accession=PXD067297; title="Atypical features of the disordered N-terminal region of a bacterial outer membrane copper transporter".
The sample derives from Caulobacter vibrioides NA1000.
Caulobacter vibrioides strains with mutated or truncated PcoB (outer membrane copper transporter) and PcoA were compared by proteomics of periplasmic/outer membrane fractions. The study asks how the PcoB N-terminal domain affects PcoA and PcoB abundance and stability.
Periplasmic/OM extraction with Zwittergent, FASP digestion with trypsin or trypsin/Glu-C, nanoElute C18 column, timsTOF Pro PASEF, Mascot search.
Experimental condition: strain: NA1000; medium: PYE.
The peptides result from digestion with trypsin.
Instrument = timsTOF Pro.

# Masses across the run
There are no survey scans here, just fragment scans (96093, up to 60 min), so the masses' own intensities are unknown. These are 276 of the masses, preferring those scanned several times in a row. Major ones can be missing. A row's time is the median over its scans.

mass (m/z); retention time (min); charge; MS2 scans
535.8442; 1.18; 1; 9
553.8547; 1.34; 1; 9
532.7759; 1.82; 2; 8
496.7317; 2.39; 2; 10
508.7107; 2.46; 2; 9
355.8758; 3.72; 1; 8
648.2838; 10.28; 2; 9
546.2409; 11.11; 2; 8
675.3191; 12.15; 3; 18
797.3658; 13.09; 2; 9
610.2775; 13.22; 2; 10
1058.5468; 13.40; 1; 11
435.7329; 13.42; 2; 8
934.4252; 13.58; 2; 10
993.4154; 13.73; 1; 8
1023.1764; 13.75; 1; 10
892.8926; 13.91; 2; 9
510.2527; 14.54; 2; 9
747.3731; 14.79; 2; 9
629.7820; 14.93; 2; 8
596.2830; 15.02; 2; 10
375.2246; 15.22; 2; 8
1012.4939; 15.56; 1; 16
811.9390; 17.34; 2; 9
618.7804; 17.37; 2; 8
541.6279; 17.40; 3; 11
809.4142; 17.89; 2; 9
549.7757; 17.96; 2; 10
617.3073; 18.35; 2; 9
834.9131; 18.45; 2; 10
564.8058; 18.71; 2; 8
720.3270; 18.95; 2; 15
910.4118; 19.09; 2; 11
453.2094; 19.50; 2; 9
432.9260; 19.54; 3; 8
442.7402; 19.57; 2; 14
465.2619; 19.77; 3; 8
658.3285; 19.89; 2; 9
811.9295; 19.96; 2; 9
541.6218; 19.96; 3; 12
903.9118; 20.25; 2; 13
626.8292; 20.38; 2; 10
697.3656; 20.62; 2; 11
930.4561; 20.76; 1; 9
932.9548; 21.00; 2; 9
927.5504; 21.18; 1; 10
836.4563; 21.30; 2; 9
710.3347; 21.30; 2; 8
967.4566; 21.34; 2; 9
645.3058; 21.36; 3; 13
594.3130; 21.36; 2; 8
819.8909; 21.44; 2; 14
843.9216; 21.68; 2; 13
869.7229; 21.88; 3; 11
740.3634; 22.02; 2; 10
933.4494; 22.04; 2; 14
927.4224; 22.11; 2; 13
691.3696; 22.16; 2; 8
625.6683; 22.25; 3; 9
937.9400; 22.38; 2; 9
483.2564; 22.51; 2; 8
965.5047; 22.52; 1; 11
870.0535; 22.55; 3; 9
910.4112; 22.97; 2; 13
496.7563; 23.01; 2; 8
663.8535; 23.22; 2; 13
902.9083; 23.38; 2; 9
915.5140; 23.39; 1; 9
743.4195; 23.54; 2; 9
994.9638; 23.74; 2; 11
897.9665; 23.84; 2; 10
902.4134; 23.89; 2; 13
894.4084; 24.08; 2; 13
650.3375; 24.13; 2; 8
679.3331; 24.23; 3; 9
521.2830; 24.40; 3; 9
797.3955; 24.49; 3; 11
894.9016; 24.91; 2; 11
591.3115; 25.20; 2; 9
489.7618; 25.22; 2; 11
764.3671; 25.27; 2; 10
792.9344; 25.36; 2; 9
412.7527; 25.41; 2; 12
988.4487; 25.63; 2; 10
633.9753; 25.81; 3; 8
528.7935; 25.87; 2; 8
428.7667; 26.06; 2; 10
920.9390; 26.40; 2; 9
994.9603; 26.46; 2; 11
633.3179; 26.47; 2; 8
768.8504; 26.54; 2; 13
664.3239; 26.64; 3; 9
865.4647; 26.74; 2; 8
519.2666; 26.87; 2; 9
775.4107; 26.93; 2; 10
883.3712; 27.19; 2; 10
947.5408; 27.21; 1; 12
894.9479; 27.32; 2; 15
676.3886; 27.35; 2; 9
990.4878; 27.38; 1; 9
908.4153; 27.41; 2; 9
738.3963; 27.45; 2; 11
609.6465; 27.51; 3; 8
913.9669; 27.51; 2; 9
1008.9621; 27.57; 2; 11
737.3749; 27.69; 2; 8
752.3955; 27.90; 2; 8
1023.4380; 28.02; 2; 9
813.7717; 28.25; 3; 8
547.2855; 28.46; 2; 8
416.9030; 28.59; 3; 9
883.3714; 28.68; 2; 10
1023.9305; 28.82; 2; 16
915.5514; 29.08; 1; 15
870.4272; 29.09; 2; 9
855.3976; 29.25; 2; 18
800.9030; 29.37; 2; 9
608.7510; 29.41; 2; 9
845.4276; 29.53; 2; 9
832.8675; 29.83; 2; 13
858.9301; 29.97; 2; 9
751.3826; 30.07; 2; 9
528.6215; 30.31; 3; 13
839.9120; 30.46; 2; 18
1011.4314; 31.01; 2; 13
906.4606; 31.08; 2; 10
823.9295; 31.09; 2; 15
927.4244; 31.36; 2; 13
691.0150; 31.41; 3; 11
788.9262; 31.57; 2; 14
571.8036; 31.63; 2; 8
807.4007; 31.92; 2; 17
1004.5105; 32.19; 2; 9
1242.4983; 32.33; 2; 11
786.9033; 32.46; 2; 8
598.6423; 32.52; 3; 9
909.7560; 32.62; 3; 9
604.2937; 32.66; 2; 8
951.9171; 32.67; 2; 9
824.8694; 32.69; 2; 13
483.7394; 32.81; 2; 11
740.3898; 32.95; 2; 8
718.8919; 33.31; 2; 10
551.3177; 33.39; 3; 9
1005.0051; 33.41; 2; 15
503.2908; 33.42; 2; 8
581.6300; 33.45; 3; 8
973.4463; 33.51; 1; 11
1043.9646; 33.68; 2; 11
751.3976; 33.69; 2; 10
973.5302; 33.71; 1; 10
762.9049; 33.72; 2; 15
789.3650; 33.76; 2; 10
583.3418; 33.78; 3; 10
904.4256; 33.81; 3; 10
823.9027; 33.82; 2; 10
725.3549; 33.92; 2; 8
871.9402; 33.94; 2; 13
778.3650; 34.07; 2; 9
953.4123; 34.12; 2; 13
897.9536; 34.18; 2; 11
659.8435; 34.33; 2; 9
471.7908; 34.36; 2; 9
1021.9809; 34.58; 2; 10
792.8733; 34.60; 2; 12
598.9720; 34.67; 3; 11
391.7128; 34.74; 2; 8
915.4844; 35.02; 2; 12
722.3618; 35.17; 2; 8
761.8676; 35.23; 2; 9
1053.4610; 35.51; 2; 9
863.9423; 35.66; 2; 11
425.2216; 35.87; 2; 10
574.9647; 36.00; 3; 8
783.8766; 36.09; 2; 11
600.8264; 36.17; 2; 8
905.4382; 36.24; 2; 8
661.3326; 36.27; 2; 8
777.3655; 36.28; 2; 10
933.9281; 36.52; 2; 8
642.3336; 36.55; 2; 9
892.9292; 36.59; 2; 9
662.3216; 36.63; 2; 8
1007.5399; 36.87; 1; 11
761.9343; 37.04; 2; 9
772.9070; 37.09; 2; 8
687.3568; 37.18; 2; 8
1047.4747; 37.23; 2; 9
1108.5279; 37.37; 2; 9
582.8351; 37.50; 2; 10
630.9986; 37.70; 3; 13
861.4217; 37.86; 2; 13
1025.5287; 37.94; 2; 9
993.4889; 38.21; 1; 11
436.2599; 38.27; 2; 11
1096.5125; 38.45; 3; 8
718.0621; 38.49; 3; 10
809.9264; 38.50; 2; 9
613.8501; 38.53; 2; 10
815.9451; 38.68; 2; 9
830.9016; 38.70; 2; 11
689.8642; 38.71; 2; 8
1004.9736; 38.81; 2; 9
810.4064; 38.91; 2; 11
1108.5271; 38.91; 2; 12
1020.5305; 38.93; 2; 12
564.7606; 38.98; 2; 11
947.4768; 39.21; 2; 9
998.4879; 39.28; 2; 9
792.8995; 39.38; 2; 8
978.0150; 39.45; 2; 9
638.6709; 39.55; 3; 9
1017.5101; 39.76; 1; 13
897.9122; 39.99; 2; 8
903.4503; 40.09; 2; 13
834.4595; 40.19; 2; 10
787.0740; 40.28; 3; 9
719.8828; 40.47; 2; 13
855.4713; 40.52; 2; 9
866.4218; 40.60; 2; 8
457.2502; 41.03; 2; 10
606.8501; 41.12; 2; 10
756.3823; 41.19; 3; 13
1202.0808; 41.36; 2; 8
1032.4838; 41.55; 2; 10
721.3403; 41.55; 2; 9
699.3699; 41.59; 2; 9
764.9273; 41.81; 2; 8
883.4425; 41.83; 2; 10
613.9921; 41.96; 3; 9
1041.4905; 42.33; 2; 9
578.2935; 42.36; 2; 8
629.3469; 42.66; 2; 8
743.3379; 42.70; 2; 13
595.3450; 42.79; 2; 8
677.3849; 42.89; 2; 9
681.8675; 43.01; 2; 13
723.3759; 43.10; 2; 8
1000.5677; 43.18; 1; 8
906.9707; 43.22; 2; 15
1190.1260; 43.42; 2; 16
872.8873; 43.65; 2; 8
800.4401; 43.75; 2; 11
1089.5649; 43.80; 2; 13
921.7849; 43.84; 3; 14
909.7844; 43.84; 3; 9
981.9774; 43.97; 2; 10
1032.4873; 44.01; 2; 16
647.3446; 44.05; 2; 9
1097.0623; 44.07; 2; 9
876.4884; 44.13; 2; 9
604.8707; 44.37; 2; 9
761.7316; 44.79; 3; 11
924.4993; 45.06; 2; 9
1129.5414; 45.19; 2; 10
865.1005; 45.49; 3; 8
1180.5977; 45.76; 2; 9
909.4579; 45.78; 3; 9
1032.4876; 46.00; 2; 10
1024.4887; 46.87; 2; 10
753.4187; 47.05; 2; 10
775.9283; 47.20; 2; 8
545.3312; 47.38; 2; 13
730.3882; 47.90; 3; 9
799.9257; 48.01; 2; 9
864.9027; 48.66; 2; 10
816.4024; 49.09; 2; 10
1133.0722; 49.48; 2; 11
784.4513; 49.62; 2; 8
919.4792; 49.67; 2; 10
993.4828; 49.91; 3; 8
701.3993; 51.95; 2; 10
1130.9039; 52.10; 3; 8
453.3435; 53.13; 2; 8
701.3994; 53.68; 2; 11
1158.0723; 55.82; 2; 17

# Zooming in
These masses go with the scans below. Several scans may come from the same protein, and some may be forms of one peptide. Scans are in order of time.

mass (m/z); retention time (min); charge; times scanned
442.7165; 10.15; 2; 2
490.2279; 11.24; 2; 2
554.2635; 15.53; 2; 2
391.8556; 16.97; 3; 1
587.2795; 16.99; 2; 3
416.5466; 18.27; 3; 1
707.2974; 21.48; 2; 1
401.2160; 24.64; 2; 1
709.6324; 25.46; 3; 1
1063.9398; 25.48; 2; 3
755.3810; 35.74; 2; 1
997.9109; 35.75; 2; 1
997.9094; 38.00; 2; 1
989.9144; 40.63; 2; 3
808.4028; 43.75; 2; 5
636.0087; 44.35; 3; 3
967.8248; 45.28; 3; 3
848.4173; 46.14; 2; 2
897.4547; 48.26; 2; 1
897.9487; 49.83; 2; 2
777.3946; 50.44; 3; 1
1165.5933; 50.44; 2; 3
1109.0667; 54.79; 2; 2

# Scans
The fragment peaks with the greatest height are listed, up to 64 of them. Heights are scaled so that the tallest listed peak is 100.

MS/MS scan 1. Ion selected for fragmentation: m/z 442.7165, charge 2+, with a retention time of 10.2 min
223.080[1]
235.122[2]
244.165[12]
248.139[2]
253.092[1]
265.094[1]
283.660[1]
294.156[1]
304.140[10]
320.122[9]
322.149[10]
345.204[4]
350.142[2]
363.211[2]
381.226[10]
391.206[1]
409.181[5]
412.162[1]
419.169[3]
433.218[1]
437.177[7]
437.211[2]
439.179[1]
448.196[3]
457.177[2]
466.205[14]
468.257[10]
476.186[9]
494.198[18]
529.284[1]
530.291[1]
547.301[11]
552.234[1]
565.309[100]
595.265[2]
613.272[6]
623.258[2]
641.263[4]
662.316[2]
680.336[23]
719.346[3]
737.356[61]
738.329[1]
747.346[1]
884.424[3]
Ion assignments:
* 244.165 = y2
* 304.140 = int. PSH-H2O
* 320.122 = b3
* 322.149 = int. PSH
* 363.211 = y3-H2O
* 381.226 = y3
* 437.177 = int. DPSH
* 468.257 = y4
* 547.301 = y5-H2O
* 565.309 = y5
* 613.272 = a6
* 623.258 = b6-H2O
* 641.263 = b6
* 662.316 = y6-H2O
* 680.336 = y6
* 719.346 = y7-H2O
* 737.356 = y7
* 738.329 = b7
* 884.424 = prec
Peptide matches:
1. FGDPSHPK: very high, 99%
From: Phosphoribosylformylglycinamidine synthase subunit PurL (purL, Q9A5F0)

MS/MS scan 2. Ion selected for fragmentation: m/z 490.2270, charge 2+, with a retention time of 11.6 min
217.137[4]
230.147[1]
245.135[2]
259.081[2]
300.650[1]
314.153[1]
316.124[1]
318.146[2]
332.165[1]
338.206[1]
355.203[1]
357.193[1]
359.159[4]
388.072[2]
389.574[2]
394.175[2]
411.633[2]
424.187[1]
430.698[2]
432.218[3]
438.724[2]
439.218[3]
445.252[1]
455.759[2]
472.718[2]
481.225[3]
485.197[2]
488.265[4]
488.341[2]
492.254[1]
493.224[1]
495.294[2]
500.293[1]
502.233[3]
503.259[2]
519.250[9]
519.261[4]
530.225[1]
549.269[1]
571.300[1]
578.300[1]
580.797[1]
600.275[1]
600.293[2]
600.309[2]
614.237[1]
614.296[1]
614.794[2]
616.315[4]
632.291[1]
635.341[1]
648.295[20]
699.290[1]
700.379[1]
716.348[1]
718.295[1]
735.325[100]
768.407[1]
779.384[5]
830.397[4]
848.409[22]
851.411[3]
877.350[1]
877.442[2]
Ion assignments:
* 217.137 = a2
* 245.135 = b2
* 314.153 = b3-H2O
* 332.165 = b3
* 359.159 = y6-H2O++
* 432.218 = y3
* 481.225 = prec-H2O++
* 502.233 = y4-NH3
* 519.250 = y4
* 530.225 = b5-H2O
* 648.295 = y5
* 718.295 = y6-NH3
* 735.325 = y6
* 830.397 = y7-H2O
* 848.409 = y7
Peptide matches:
1. MLSESQER: very high, 99%
From: Phosphoribosylformylglycinamidine synthase subunit PurL (purL, Q9A5F0)

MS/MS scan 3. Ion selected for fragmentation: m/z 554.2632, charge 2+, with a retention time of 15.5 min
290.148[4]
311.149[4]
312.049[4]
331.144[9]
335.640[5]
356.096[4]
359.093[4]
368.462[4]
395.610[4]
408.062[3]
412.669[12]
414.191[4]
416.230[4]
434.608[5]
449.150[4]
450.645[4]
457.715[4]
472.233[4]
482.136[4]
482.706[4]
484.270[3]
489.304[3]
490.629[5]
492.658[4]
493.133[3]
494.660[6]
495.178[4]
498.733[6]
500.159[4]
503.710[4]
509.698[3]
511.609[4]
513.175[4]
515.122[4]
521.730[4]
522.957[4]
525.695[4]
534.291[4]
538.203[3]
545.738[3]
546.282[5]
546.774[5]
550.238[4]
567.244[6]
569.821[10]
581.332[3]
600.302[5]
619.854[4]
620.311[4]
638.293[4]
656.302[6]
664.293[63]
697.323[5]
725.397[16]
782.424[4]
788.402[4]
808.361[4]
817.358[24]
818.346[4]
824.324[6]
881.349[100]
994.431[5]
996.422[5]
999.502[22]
Ion assignments:
* 331.144 = int. IGC(cam)
* 412.669 = y7++
* 567.244 = y5
* 638.293 = b6-H2O
* 656.302 = b6
* 664.293 = y6
* 824.324 = y7
* 881.349 = y8
* 994.431 = y9
Peptide matches:
1. IIGC(cam)PDM(ox)ASK: very high, 99%
From: Phosphoribosylformylglycinamidine synthase subunit PurL (purL, Q9A5F0)

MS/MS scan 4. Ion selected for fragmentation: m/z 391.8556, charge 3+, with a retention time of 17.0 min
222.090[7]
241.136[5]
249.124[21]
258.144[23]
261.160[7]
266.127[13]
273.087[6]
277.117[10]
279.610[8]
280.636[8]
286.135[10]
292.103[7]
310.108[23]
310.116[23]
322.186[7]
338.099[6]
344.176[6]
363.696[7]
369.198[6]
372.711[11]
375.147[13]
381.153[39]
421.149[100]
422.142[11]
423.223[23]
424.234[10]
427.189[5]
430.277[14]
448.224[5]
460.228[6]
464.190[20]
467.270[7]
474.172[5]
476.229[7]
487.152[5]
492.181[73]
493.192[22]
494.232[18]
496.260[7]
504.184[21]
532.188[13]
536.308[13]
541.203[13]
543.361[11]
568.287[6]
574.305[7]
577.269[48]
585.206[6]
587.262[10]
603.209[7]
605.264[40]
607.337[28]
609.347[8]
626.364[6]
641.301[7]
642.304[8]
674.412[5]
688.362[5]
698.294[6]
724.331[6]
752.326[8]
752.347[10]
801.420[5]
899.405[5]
Ion assignments:
* 258.144 = y2-H2O
* 363.696 = y6-H2O++
* 372.711 = y6++
* 423.223 = y3
* 536.308 = y4
* 607.337 = y5
* 801.420 = y7
Peptide matches:
1. EQDGHAIFEK: high, 90%
From: Phosphoribosylformylglycinamidine synthase subunit PurL (purL, Q9A5F0)

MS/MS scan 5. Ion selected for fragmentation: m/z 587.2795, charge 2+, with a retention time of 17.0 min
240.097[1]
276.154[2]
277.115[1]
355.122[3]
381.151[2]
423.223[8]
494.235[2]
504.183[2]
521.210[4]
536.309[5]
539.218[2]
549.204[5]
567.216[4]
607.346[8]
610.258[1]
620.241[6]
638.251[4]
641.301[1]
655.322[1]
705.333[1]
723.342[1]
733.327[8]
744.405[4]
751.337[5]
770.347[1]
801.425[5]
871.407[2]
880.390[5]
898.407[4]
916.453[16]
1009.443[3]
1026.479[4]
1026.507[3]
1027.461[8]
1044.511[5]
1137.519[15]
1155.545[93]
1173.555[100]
The same neutral mass as scan 4, in a different charge state and at about the same time. The peaks in common include scan 4's y3, y4, y5 and y7.
Ion assignments:
* 240.097 = b2-H2O
* 276.154 = y2
* 355.122 = b3-H2O
* 381.151 = int. DGHA
* 423.223 = y3
* 536.309 = y4
* 539.218 = a5
* 549.204 = b5-H2O
* 567.216 = b5
* 607.346 = y5
* 610.258 = a6
* 620.241 = b6-H2O
* 638.251 = b6
* 723.342 = a7
* 733.327 = b7-H2O
* 744.405 = y6
* 751.337 = b7
* 801.425 = y7
* 880.390 = b8-H2O
* 898.407 = b8
* 916.453 = y8
* 1009.443 = b9-H2O
* 1026.507 = y9-H2O
* 1044.511 = y9
* 1173.555 = prec
Peptide matches:
1. EQDGHAIFEK: very high, 99%
From: Phosphoribosylformylglycinamidine synthase subunit PurL (purL, Q9A5F0)

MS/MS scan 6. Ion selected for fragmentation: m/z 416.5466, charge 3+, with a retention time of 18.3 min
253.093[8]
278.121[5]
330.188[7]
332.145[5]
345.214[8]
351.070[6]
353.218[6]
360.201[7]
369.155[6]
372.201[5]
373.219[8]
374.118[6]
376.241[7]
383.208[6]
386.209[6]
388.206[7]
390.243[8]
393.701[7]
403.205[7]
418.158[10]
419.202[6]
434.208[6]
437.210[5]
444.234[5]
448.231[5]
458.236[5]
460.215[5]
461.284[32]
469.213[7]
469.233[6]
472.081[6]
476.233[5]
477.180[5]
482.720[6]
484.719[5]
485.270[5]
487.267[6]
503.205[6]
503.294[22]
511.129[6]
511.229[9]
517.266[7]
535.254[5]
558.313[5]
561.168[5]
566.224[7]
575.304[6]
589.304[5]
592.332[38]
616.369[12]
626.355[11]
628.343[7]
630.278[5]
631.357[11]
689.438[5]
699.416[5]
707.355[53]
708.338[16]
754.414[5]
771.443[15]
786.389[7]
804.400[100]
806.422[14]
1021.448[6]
Relative to scan 3, this peptide measures about 140.11 Da heavier. Moved by the same mass, divided by the ion's charge: that scan's y5 to 707.355 (y6 here), y6 to 804.400 (y7 here), y7++ to 482.720 (y8++ here), y8 to 1021.448 (y9 here).
Ion assignments:
* 373.219 = y3-NH3
* 390.243 = y3
* 393.701 = y7-H2O++
* 444.234 = b4
* 461.284 = y4
* 482.720 = y8++
* 511.229 = y9++
* 575.304 = y5-NH3
* 592.332 = y5
* 707.355 = y6
* 786.389 = y7-H2O
* 804.400 = y7
* 1021.448 = y9
Peptide matches:
1. IIGC(cam)PDMASKR: very high, 99%
From: Phosphoribosylformylglycinamidine synthase subunit PurL (purL, Q9A5F0)

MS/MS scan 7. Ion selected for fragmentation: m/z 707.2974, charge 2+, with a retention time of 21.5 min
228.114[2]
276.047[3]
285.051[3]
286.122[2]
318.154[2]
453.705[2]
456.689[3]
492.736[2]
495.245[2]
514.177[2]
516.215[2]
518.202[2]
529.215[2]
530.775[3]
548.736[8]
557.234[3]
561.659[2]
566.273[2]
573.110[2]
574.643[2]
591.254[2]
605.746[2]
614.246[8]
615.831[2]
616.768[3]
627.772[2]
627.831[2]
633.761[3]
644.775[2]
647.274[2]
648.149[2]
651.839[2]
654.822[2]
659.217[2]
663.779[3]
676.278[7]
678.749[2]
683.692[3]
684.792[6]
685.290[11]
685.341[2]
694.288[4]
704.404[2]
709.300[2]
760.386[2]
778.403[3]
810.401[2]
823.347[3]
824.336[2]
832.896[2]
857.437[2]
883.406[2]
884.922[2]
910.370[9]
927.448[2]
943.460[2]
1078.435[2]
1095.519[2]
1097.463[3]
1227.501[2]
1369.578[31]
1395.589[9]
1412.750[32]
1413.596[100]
Ion assignments:
* 318.154 = b3
* 548.736 = y8++
* 557.234 = y4
* 591.254 = b5
* 605.746 = y9-NH3++
* 614.246 = y9++
* 663.779 = y10++
* 676.278 = y5-H2O
* 694.288 = y5
* 823.347 = y6
* 910.370 = y7
* 1078.435 = y8-H2O
* 1227.501 = y9
Peptide matches:
1. SVMWSEHC(cam)SYK: very high, 99%
From: Phosphoribosylformylglycinamidine synthase subunit PurL (purL, Q9A5F0)

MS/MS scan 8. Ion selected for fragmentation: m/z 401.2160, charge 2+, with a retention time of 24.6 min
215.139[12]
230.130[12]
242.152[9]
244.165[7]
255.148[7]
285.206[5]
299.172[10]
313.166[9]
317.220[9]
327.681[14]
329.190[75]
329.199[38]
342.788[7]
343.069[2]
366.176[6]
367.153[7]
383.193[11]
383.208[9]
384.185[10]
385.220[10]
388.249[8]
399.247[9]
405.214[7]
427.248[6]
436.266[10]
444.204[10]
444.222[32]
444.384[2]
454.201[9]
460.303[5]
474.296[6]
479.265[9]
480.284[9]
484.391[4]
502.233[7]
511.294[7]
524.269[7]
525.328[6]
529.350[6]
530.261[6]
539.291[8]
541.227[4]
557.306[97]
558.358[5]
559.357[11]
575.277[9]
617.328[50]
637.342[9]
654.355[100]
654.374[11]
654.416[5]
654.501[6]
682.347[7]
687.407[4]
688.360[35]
Ion assignments:
* 255.148 = y2-NH3
* 327.681 = y6++
* 329.190 = y3
* 383.193 = int. PIDG
* 444.222 = y4
* 530.261 = b5
* 539.291 = y5-H2O
* 557.306 = y5
* 637.342 = y6-NH3
* 654.355 = y6
Peptide matches:
1. FPIDGPR: very high, 99%
From: Phosphoribosylformylglycinamidine synthase subunit PurL (purL, Q9A5F0)

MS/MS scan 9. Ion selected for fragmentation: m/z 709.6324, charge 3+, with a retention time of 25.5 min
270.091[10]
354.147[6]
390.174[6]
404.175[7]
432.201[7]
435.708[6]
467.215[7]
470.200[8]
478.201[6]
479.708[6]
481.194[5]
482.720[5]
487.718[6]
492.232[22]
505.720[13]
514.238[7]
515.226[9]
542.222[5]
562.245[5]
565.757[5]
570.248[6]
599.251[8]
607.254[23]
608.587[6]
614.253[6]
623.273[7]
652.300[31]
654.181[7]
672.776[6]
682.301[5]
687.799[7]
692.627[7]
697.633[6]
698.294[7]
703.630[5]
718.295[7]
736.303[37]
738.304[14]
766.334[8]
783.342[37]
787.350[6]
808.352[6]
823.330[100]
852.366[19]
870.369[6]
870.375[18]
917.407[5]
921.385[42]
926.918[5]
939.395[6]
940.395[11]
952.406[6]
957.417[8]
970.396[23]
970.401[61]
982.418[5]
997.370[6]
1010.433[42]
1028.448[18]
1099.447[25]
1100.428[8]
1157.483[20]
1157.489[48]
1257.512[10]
Ion assignments:
* 470.200 = b10-H2O++
* 492.232 = y4
* 505.720 = b11-H2O++
* 570.248 = b12-H2O++
* 607.254 = y5
* 652.300 = b7
* 672.776 = y12++
* 703.630 = prec-H2O+++
* 718.295 = y6-H2O
* 736.303 = y6
* 738.304 = y13++
* 783.342 = b8
* 823.330 = y7
* 852.366 = b9-H2O
* 870.375 = b9
* 921.385 = y17++
* 939.395 = b10-H2O
* 952.406 = y8-H2O
* 957.417 = b10
* 970.401 = y8
* 1010.433 = b11-H2O
* 1028.448 = b11
* 1099.447 = y9
* 1157.489 = b12
* 1257.512 = y11
Peptide matches:
1. DGIHGATMSSAEFSEDSEEK: very high, 99%
From: Phosphoribosylformylglycinamidine synthase subunit PurL (purL, Q9A5F0)

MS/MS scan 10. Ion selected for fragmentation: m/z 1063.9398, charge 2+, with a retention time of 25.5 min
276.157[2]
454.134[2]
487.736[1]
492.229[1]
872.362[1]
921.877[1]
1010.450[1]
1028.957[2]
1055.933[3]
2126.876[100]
Ion assignments:
* 276.157 = y2
* 492.229 = y4
* 1010.450 = b11-H2O
* 2126.876 = prec
Peptide matches:
1. DGIHGATMSSAEFSEDSEEK: low, 60%
From: Phosphoribosylformylglycinamidine synthase subunit PurL (purL, Q9A5F0), if the peptide is right

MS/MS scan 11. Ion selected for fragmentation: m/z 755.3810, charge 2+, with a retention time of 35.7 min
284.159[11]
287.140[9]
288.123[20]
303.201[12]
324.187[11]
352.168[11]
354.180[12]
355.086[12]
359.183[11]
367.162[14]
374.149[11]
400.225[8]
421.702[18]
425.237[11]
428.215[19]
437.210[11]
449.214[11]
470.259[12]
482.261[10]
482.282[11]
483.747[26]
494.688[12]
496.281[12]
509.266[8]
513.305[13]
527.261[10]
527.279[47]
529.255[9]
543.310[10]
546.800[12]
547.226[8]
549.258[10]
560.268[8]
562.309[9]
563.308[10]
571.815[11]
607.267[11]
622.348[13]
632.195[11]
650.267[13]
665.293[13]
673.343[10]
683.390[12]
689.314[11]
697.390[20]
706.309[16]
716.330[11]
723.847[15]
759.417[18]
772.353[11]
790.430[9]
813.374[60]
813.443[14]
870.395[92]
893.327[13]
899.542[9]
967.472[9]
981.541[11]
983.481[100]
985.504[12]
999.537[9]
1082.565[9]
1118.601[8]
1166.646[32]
Ion assignments:
* 428.215 = b5
* 509.266 = b6-H2O
* 527.279 = b6
* 549.258 = y5
* 622.348 = b7-H2O
* 697.390 = b8
* 813.374 = y7
* 870.395 = y8
* 983.481 = y9
Peptide matches:
1. GLDAAVIGYTTDTGR: high, 90%
From: Phosphoribosylformylglycinamidine synthase subunit PurL (purL, Q9A5F0)

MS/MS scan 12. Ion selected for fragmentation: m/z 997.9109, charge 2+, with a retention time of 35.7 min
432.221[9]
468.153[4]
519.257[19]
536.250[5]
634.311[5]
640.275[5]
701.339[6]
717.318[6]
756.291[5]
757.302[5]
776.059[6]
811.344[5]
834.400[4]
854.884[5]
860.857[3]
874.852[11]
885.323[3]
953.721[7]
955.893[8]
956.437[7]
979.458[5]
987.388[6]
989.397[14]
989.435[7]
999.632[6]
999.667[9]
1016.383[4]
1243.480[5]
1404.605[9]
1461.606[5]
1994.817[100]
Ion assignments:
* 432.221 = y3
* 519.257 = y4
* 717.318 = y6-H2O
* 756.291 = b7
* 885.323 = b8
* 979.458 = y8
* 989.397 = prec-NH3++
* 1016.383 = b9
* 1994.817 = prec
Peptide matches:
1. ETGM(ox)SAYEMMLSESQER: moderate, 65%
2. ETGMSAYEM(ox)MLSESQER: very low, 20%
Localization is not certain.
From: Phosphoribosylformylglycinamidine synthase subunit PurL (purL, Q9A5F0)

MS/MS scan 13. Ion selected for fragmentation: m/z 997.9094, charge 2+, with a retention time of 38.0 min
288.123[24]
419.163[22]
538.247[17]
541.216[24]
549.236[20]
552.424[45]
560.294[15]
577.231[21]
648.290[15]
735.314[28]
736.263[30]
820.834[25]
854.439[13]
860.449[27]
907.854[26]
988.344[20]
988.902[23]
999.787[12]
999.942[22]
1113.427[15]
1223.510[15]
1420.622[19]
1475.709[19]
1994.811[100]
Ion assignments:
* 288.123 = b3
* 419.163 = b4
* 549.236 = a6
* 577.231 = b6
* 648.290 = y5
* 735.314 = y6
* 988.902 = prec-H2O++
* 1994.811 = prec
Peptide matches:
1. ETGMSAYEM(ox)MLSESQER: low, 45%
2. ETGMSAYEMM(ox)LSESQER: low, 45%
Localization is not certain.
From: Phosphoribosylformylglycinamidine synthase subunit PurL (purL, Q9A5F0)

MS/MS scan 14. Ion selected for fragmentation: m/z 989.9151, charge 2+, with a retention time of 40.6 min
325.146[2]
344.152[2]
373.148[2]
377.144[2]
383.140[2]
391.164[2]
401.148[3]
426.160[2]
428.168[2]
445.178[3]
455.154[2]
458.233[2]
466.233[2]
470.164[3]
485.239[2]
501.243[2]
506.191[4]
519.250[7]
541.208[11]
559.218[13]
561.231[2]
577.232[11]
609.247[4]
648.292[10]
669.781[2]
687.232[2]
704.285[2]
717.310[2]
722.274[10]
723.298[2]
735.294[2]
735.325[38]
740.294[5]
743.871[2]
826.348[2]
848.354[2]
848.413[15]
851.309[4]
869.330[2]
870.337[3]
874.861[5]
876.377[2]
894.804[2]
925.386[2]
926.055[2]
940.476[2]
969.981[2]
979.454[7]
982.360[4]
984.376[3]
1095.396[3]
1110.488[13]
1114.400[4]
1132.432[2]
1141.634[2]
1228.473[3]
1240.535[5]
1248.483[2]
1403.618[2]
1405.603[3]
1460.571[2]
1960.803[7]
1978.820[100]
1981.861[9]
Compared with scan 2, the neutral mass is about 999.38 Da heavier. The peaks in common include that scan's y4, y5, y6 and y7.
Ion assignments:
* 401.148 = b4-H2O
* 501.243 = y4-H2O
* 506.191 = b5
* 519.250 = y4
* 559.218 = b6-H2O
* 577.232 = b6
* 648.292 = y5
* 717.310 = y6-H2O
* 722.274 = b7-H2O
* 735.325 = y6
* 740.294 = b7
* 848.413 = y7
* 851.309 = b8-H2O
* 869.330 = b8
* 874.861 = y15++
* 925.386 = y16++
* 979.454 = y8
* 982.360 = b9-H2O
* 1110.488 = y9
* 1460.571 = b13
* 1978.820 = prec
Peptide matches:
1. ETGMSAYEMMLSESQER: very high, 99%
From: Phosphoribosylformylglycinamidine synthase subunit PurL (purL, Q9A5F0)

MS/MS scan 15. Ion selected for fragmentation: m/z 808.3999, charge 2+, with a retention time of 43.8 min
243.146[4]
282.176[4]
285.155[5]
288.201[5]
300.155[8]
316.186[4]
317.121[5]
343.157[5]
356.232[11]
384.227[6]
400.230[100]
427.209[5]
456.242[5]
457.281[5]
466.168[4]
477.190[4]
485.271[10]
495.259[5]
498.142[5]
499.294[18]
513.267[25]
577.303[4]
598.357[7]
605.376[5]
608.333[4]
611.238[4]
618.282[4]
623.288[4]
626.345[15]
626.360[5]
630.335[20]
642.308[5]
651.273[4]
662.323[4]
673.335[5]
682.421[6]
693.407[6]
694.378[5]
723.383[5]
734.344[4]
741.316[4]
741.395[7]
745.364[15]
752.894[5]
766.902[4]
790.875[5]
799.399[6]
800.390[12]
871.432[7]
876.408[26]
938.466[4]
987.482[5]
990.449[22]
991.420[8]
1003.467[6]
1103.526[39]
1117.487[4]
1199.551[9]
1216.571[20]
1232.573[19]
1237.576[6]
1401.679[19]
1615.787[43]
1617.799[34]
Ion assignments:
* 300.155 = int. GIE
* 356.232 = a5
* 384.227 = b5
* 400.230 = y3
* 485.271 = a6
* 495.259 = b6-H2O
* 499.294 = y4
* 513.267 = b6
* 598.357 = a7
* 608.333 = b7-H2O
* 626.345 = b7
* 630.335 = y5
* 673.335 = y11++
* 745.364 = y6
* 799.399 = prec-H2O++
* 871.432 = b9
* 876.408 = y7
* 990.449 = y8
* 1103.526 = y9
* 1117.487 = b11
* 1199.551 = b12-NH3
* 1216.571 = b12
* 1232.573 = y10
* 1615.787 = prec
Peptide matches:
1. GGVGIELNMDMVPQR: very high, 99%
From: Phosphoribosylformylglycinamidine synthase subunit PurL (purL, Q9A5F0)

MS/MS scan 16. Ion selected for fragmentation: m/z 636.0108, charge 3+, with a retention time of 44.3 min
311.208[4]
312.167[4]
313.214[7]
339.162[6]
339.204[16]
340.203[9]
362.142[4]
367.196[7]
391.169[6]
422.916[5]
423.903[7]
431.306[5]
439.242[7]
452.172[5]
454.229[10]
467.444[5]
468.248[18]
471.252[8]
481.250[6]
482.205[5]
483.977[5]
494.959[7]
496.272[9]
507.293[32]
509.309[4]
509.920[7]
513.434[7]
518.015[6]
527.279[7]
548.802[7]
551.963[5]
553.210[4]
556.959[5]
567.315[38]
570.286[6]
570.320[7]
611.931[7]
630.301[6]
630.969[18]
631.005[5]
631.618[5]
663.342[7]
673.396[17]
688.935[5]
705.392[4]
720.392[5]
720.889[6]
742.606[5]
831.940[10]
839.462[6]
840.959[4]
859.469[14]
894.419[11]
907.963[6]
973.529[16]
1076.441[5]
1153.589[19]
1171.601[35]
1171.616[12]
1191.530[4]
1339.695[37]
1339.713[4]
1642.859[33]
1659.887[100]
Ion assignments:
* 339.204 = int. PAAV
* 367.196 = int. PAPT
* 468.248 = b5
* 507.293 = int. PAAVPA
* 567.315 = b6
* 673.396 = y6
* 839.462 = y16++
* 859.469 = y7
* 973.529 = y8
* 1153.589 = y10-H2O
* 1171.616 = y10
* 1339.695 = y12
* 1659.887 = y16-H2O
Peptide matches:
1. LDPAAVPAPTNWNEAVLK: high, 90%
From: Phosphoribosylformylglycinamidine synthase subunit PurL (purL, Q9A5F0)

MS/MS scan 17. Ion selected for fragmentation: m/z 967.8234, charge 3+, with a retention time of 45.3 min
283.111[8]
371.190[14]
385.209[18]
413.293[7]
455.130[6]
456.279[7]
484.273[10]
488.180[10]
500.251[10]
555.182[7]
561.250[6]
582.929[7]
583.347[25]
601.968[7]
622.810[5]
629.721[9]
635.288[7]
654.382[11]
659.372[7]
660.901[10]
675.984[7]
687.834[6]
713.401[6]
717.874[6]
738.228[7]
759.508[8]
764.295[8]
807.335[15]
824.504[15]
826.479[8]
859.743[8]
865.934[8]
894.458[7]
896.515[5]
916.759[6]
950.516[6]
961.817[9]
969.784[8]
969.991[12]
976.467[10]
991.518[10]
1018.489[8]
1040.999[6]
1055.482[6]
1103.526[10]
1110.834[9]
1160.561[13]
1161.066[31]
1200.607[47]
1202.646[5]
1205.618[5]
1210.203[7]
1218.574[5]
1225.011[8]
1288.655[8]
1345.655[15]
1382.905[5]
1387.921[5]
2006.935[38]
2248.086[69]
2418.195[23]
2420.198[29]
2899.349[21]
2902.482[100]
Ion assignments:
* 371.190 = int. VDGV
* 385.209 = b4
* 456.279 = a5
* 484.273 = b5
* 583.347 = b6
* 654.382 = b7
* 961.817 = prec-H2O+++
* 1200.607 = y11
* 2006.935 = y19
* 2248.086 = y22
* 2418.195 = y24
Peptide matches:
1. LVDGVVAGIAGYGNC(cam)VGVPTVAGETNFHK: high, 90%
From: Phosphoribosylformylglycinamidine synthase subunit PurL (purL, Q9A5F0)

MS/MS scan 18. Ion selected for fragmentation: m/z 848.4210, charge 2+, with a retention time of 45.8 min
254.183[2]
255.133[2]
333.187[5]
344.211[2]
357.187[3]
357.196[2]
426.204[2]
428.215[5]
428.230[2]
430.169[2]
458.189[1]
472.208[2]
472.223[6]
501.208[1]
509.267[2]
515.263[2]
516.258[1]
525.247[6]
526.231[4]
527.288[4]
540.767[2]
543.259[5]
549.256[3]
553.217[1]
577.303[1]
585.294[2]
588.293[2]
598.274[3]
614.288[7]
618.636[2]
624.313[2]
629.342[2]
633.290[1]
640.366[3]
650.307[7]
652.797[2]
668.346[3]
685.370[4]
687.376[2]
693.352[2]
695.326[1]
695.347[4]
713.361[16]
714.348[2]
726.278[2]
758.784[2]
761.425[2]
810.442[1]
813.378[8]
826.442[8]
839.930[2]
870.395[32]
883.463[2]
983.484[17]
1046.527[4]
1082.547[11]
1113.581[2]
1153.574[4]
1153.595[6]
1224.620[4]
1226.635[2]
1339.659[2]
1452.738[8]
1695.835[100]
Compared with scan 11, the neutral mass is about 186.08 Da heavier. Recurring here: that scan's y5, y7, y8 and y9. Shifted by that mass: scan 11's b5 to 614.288 (b6 here), b6 to 713.361 (b7 here), b8 to 883.463 (b9 here).
Ion assignments:
* 333.187 = y3
* 357.196 = b3
* 472.223 = b4
* 515.263 = a5
* 525.247 = b5-H2O
* 543.259 = b5
* 549.256 = y5
* 577.303 = y11++
* 614.288 = b6
* 633.290 = y6-NH3
* 650.307 = y6
* 685.370 = a7
* 695.347 = b7-H2O
* 713.361 = b7
* 813.378 = y7
* 826.442 = b8
* 870.395 = y8
* 883.463 = b9
* 983.484 = y9
* 1046.527 = b10
* 1082.547 = y10
* 1153.574 = y11
* 1224.620 = y12
* 1339.659 = y13
* 1452.738 = y14
* 1695.835 = prec
Peptide matches:
1. WGLDAAVIGYTTDTGR: very high, 99%
From: Phosphoribosylformylglycinamidine synthase subunit PurL (purL, Q9A5F0)

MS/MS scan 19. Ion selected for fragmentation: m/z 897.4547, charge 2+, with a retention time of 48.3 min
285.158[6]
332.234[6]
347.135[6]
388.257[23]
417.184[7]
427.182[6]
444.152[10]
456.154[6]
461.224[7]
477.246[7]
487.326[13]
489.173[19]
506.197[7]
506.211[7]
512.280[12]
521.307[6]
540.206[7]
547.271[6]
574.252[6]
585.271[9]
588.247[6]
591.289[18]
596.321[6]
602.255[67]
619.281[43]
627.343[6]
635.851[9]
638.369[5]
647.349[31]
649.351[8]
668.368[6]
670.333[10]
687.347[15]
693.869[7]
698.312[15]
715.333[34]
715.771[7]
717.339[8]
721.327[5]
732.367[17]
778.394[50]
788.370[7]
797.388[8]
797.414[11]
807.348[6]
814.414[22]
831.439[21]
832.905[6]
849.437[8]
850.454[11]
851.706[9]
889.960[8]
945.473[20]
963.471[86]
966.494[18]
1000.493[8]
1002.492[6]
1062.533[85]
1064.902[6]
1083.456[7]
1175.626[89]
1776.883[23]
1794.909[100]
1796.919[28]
Ion assignments:
* 388.257 = y4
* 487.326 = y5
* 489.173 = b5-NH3
* 506.197 = b5
* 591.289 = a6
* 602.255 = b6-NH3
* 619.281 = b6
* 647.349 = y6
* 715.333 = b7-NH3
* 732.367 = b7
* 778.394 = y7
* 814.414 = b8-NH3
* 831.439 = b8
* 849.437 = y8
* 945.473 = b9
* 963.471 = y9
* 1062.533 = y10
* 1175.626 = y11
Peptide matches:
1. GYNGNILVNAMC(cam)VGLAK: very high, 99%
From: Phosphoribosylformylglycinamidine synthase subunit PurL (purL, Q9A5F0)

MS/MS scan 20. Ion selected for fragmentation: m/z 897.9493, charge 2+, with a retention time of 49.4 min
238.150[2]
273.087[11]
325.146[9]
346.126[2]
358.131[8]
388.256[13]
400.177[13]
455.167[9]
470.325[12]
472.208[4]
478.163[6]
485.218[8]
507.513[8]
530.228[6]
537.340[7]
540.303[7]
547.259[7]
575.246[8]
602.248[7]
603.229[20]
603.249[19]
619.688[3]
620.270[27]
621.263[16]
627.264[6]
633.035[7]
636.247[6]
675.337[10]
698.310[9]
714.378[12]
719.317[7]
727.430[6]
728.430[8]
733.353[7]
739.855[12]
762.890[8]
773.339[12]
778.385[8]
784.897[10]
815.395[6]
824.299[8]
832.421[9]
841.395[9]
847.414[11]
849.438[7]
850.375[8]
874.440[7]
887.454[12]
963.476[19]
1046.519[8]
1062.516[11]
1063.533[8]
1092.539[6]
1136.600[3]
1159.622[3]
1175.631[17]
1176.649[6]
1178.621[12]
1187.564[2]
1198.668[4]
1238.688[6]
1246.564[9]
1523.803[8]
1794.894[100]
Compared with scan 19, this peptide measures about 0.99 Da heavier. The peaks in common include that scan's y4, y8, y9 and y11. Moved by the same mass: that scan's b6 to 620.270, b7 to 733.353, b8 to 832.421.
Ion assignments:
* 388.256 = y4
* 620.270 = b6
* 733.353 = b7
* 815.395 = b8-NH3
* 832.421 = b8
* 849.438 = y8
* 963.476 = y9
* 1175.631 = y11
* 1794.894 = prec
Peptide matches:
1. GYN(deam)GNILVNAMC(cam)VGLAK: moderate, 80%
2. GYNGN(deam)ILVNAMC(cam)VGLAK: very low, 5%
Localization is not certain.
From: Phosphoribosylformylglycinamidine synthase subunit PurL (purL, Q9A5F0)

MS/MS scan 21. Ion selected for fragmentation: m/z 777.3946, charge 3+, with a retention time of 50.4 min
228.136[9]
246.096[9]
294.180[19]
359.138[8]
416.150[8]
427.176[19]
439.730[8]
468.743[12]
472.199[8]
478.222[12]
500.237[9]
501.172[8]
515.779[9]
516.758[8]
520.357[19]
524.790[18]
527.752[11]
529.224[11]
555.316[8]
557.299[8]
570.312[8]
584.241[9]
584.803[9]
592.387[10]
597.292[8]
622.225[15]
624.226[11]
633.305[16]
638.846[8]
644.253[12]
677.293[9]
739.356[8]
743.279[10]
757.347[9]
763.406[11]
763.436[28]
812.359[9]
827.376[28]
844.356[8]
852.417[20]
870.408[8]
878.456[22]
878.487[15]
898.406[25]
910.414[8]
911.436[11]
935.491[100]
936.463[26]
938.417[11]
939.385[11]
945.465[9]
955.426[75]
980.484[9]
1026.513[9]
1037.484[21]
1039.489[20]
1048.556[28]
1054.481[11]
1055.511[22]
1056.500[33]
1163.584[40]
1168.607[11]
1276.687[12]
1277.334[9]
Ion assignments:
* 228.136 = int. AGV
* 294.180 = y2
* 439.730 = y8++
* 515.779 = y10-H2O++
* 520.357 = y4
* 524.790 = y10++
* 638.846 = y12++
* 763.436 = y7
* 827.376 = b8
* 870.408 = a9
* 878.456 = y8
* 898.406 = b9
* 935.491 = y9
* 938.417 = b10-NH3
* 955.426 = b10
* 1037.484 = b11-NH3
* 1048.556 = y10
* 1054.481 = b11
* 1163.584 = y11
* 1276.687 = y12
Peptide matches:
1. VIC(cam)GPGENAGVIDIGDGDAIIFK: very high, 99%
From: Phosphoribosylformylglycinamidine synthase subunit PurL (purL, Q9A5F0)

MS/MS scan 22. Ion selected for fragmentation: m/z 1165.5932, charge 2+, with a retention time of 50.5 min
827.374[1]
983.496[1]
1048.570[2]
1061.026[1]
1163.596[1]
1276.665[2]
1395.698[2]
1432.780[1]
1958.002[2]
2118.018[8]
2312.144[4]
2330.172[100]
The same neutral mass as scan 21, in a different charge state and at about the same time. The peaks in common include scan 21's b8, y10 and y11.
Ion assignments:
* 827.374 = b8
* 1048.570 = y10
* 1163.596 = y11
* 1395.698 = b14
* 1432.780 = y14
* 1958.002 = y20
* 2118.018 = y21
* 2330.172 = prec
Peptide matches:
1. VIC(cam)GPGENAGVIDIGDGDAIIFK: high, 90%
From: Phosphoribosylformylglycinamidine synthase subunit PurL (purL, Q9A5F0)

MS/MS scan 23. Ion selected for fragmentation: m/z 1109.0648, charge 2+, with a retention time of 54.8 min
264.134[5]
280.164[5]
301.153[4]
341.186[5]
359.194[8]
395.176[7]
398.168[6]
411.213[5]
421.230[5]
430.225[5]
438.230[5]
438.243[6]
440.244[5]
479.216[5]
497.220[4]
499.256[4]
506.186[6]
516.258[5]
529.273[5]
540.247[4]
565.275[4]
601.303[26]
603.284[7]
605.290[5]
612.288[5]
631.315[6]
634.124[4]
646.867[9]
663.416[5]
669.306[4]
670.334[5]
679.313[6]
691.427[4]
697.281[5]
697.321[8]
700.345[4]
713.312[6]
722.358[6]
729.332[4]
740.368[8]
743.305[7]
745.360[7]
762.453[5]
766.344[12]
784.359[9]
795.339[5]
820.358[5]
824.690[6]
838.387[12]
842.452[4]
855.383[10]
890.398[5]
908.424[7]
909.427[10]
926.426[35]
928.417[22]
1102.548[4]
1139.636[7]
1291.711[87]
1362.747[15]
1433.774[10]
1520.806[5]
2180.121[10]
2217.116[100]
Ion assignments:
* 438.230 = y4
* 601.303 = y5
* 679.313 = b6-H2O
* 697.321 = b6
* 766.344 = b7-H2O
* 784.359 = b7
* 842.452 = y17++
* 855.383 = b8
* 908.424 = b9-H2O
* 926.426 = b9
* 1291.711 = y13
* 1362.747 = y14
* 1433.774 = y15
* 1520.806 = y16
* 2217.116 = prec
Peptide matches:
1. ADSIFYSAAPGPGLAVVYFGSK: high, 90%
From: Phosphoribosylformylglycinamidine synthase subunit PurL (purL, Q9A5F0)

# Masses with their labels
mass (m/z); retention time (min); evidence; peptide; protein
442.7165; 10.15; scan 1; FGDPSHPK; purL
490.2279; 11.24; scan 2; MLSESQER; purL
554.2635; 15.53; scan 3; IIGC(cam)PDM(ox)ASK; purL
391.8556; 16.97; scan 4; EQDGHAIFEK; purL
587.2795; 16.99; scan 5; EQDGHAIFEK; purL
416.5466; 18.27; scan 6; IIGC(cam)PDMASKR; purL
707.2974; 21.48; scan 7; SVMWSEHC(cam)SYK; purL
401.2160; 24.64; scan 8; FPIDGPR; purL
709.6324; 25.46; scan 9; DGIHGATMSSAEFSEDSEEK; purL
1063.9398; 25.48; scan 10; DGIHGATMSSAEFSEDSEEK (uncertain); purL, if the peptide is right
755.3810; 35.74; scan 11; GLDAAVIGYTTDTGR; purL
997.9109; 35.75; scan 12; ETGM(ox)SAYEMMLSESQER (site uncertain); purL
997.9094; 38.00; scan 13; ETGMSAYEM(ox)MLSESQER (site uncertain); purL
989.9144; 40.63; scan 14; ETGMSAYEMMLSESQER; purL
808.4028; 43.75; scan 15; GGVGIELNMDMVPQR; purL
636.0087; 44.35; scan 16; LDPAAVPAPTNWNEAVLK; purL
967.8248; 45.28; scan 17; LVDGVVAGIAGYGNC(cam)VGVPTVAGETNFHK; purL
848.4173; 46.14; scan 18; WGLDAAVIGYTTDTGR; purL
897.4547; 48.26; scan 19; GYNGNILVNAMC(cam)VGLAK; purL
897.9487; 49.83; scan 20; GYN(deam)GNILVNAMC(cam)VGLAK (site uncertain); purL
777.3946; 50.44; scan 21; VIC(cam)GPGENAGVIDIGDGDAIIFK; purL
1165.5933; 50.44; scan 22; VIC(cam)GPGENAGVIDIGDGDAIIFK; purL
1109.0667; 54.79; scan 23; ADSIFYSAAPGPGLAVVYFGSK; purL

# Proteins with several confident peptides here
- Scans 1, 2, 3, 4, 5, 6, 7, 8, 9, 11, 12, 13, 14, 15, 16, 17, 18, 19, 20, 21, 22 and 23: 17 peptides of Phosphoribosylformylglycinamidine synthase subunit PurL (purL, Q9A5F0). These scans cover residues 46-56, 65-94, 137-144, 148-215, 219-238, 288-319, 329-354 and 392-420 of its 739 residues. Scan 10 may belong here too.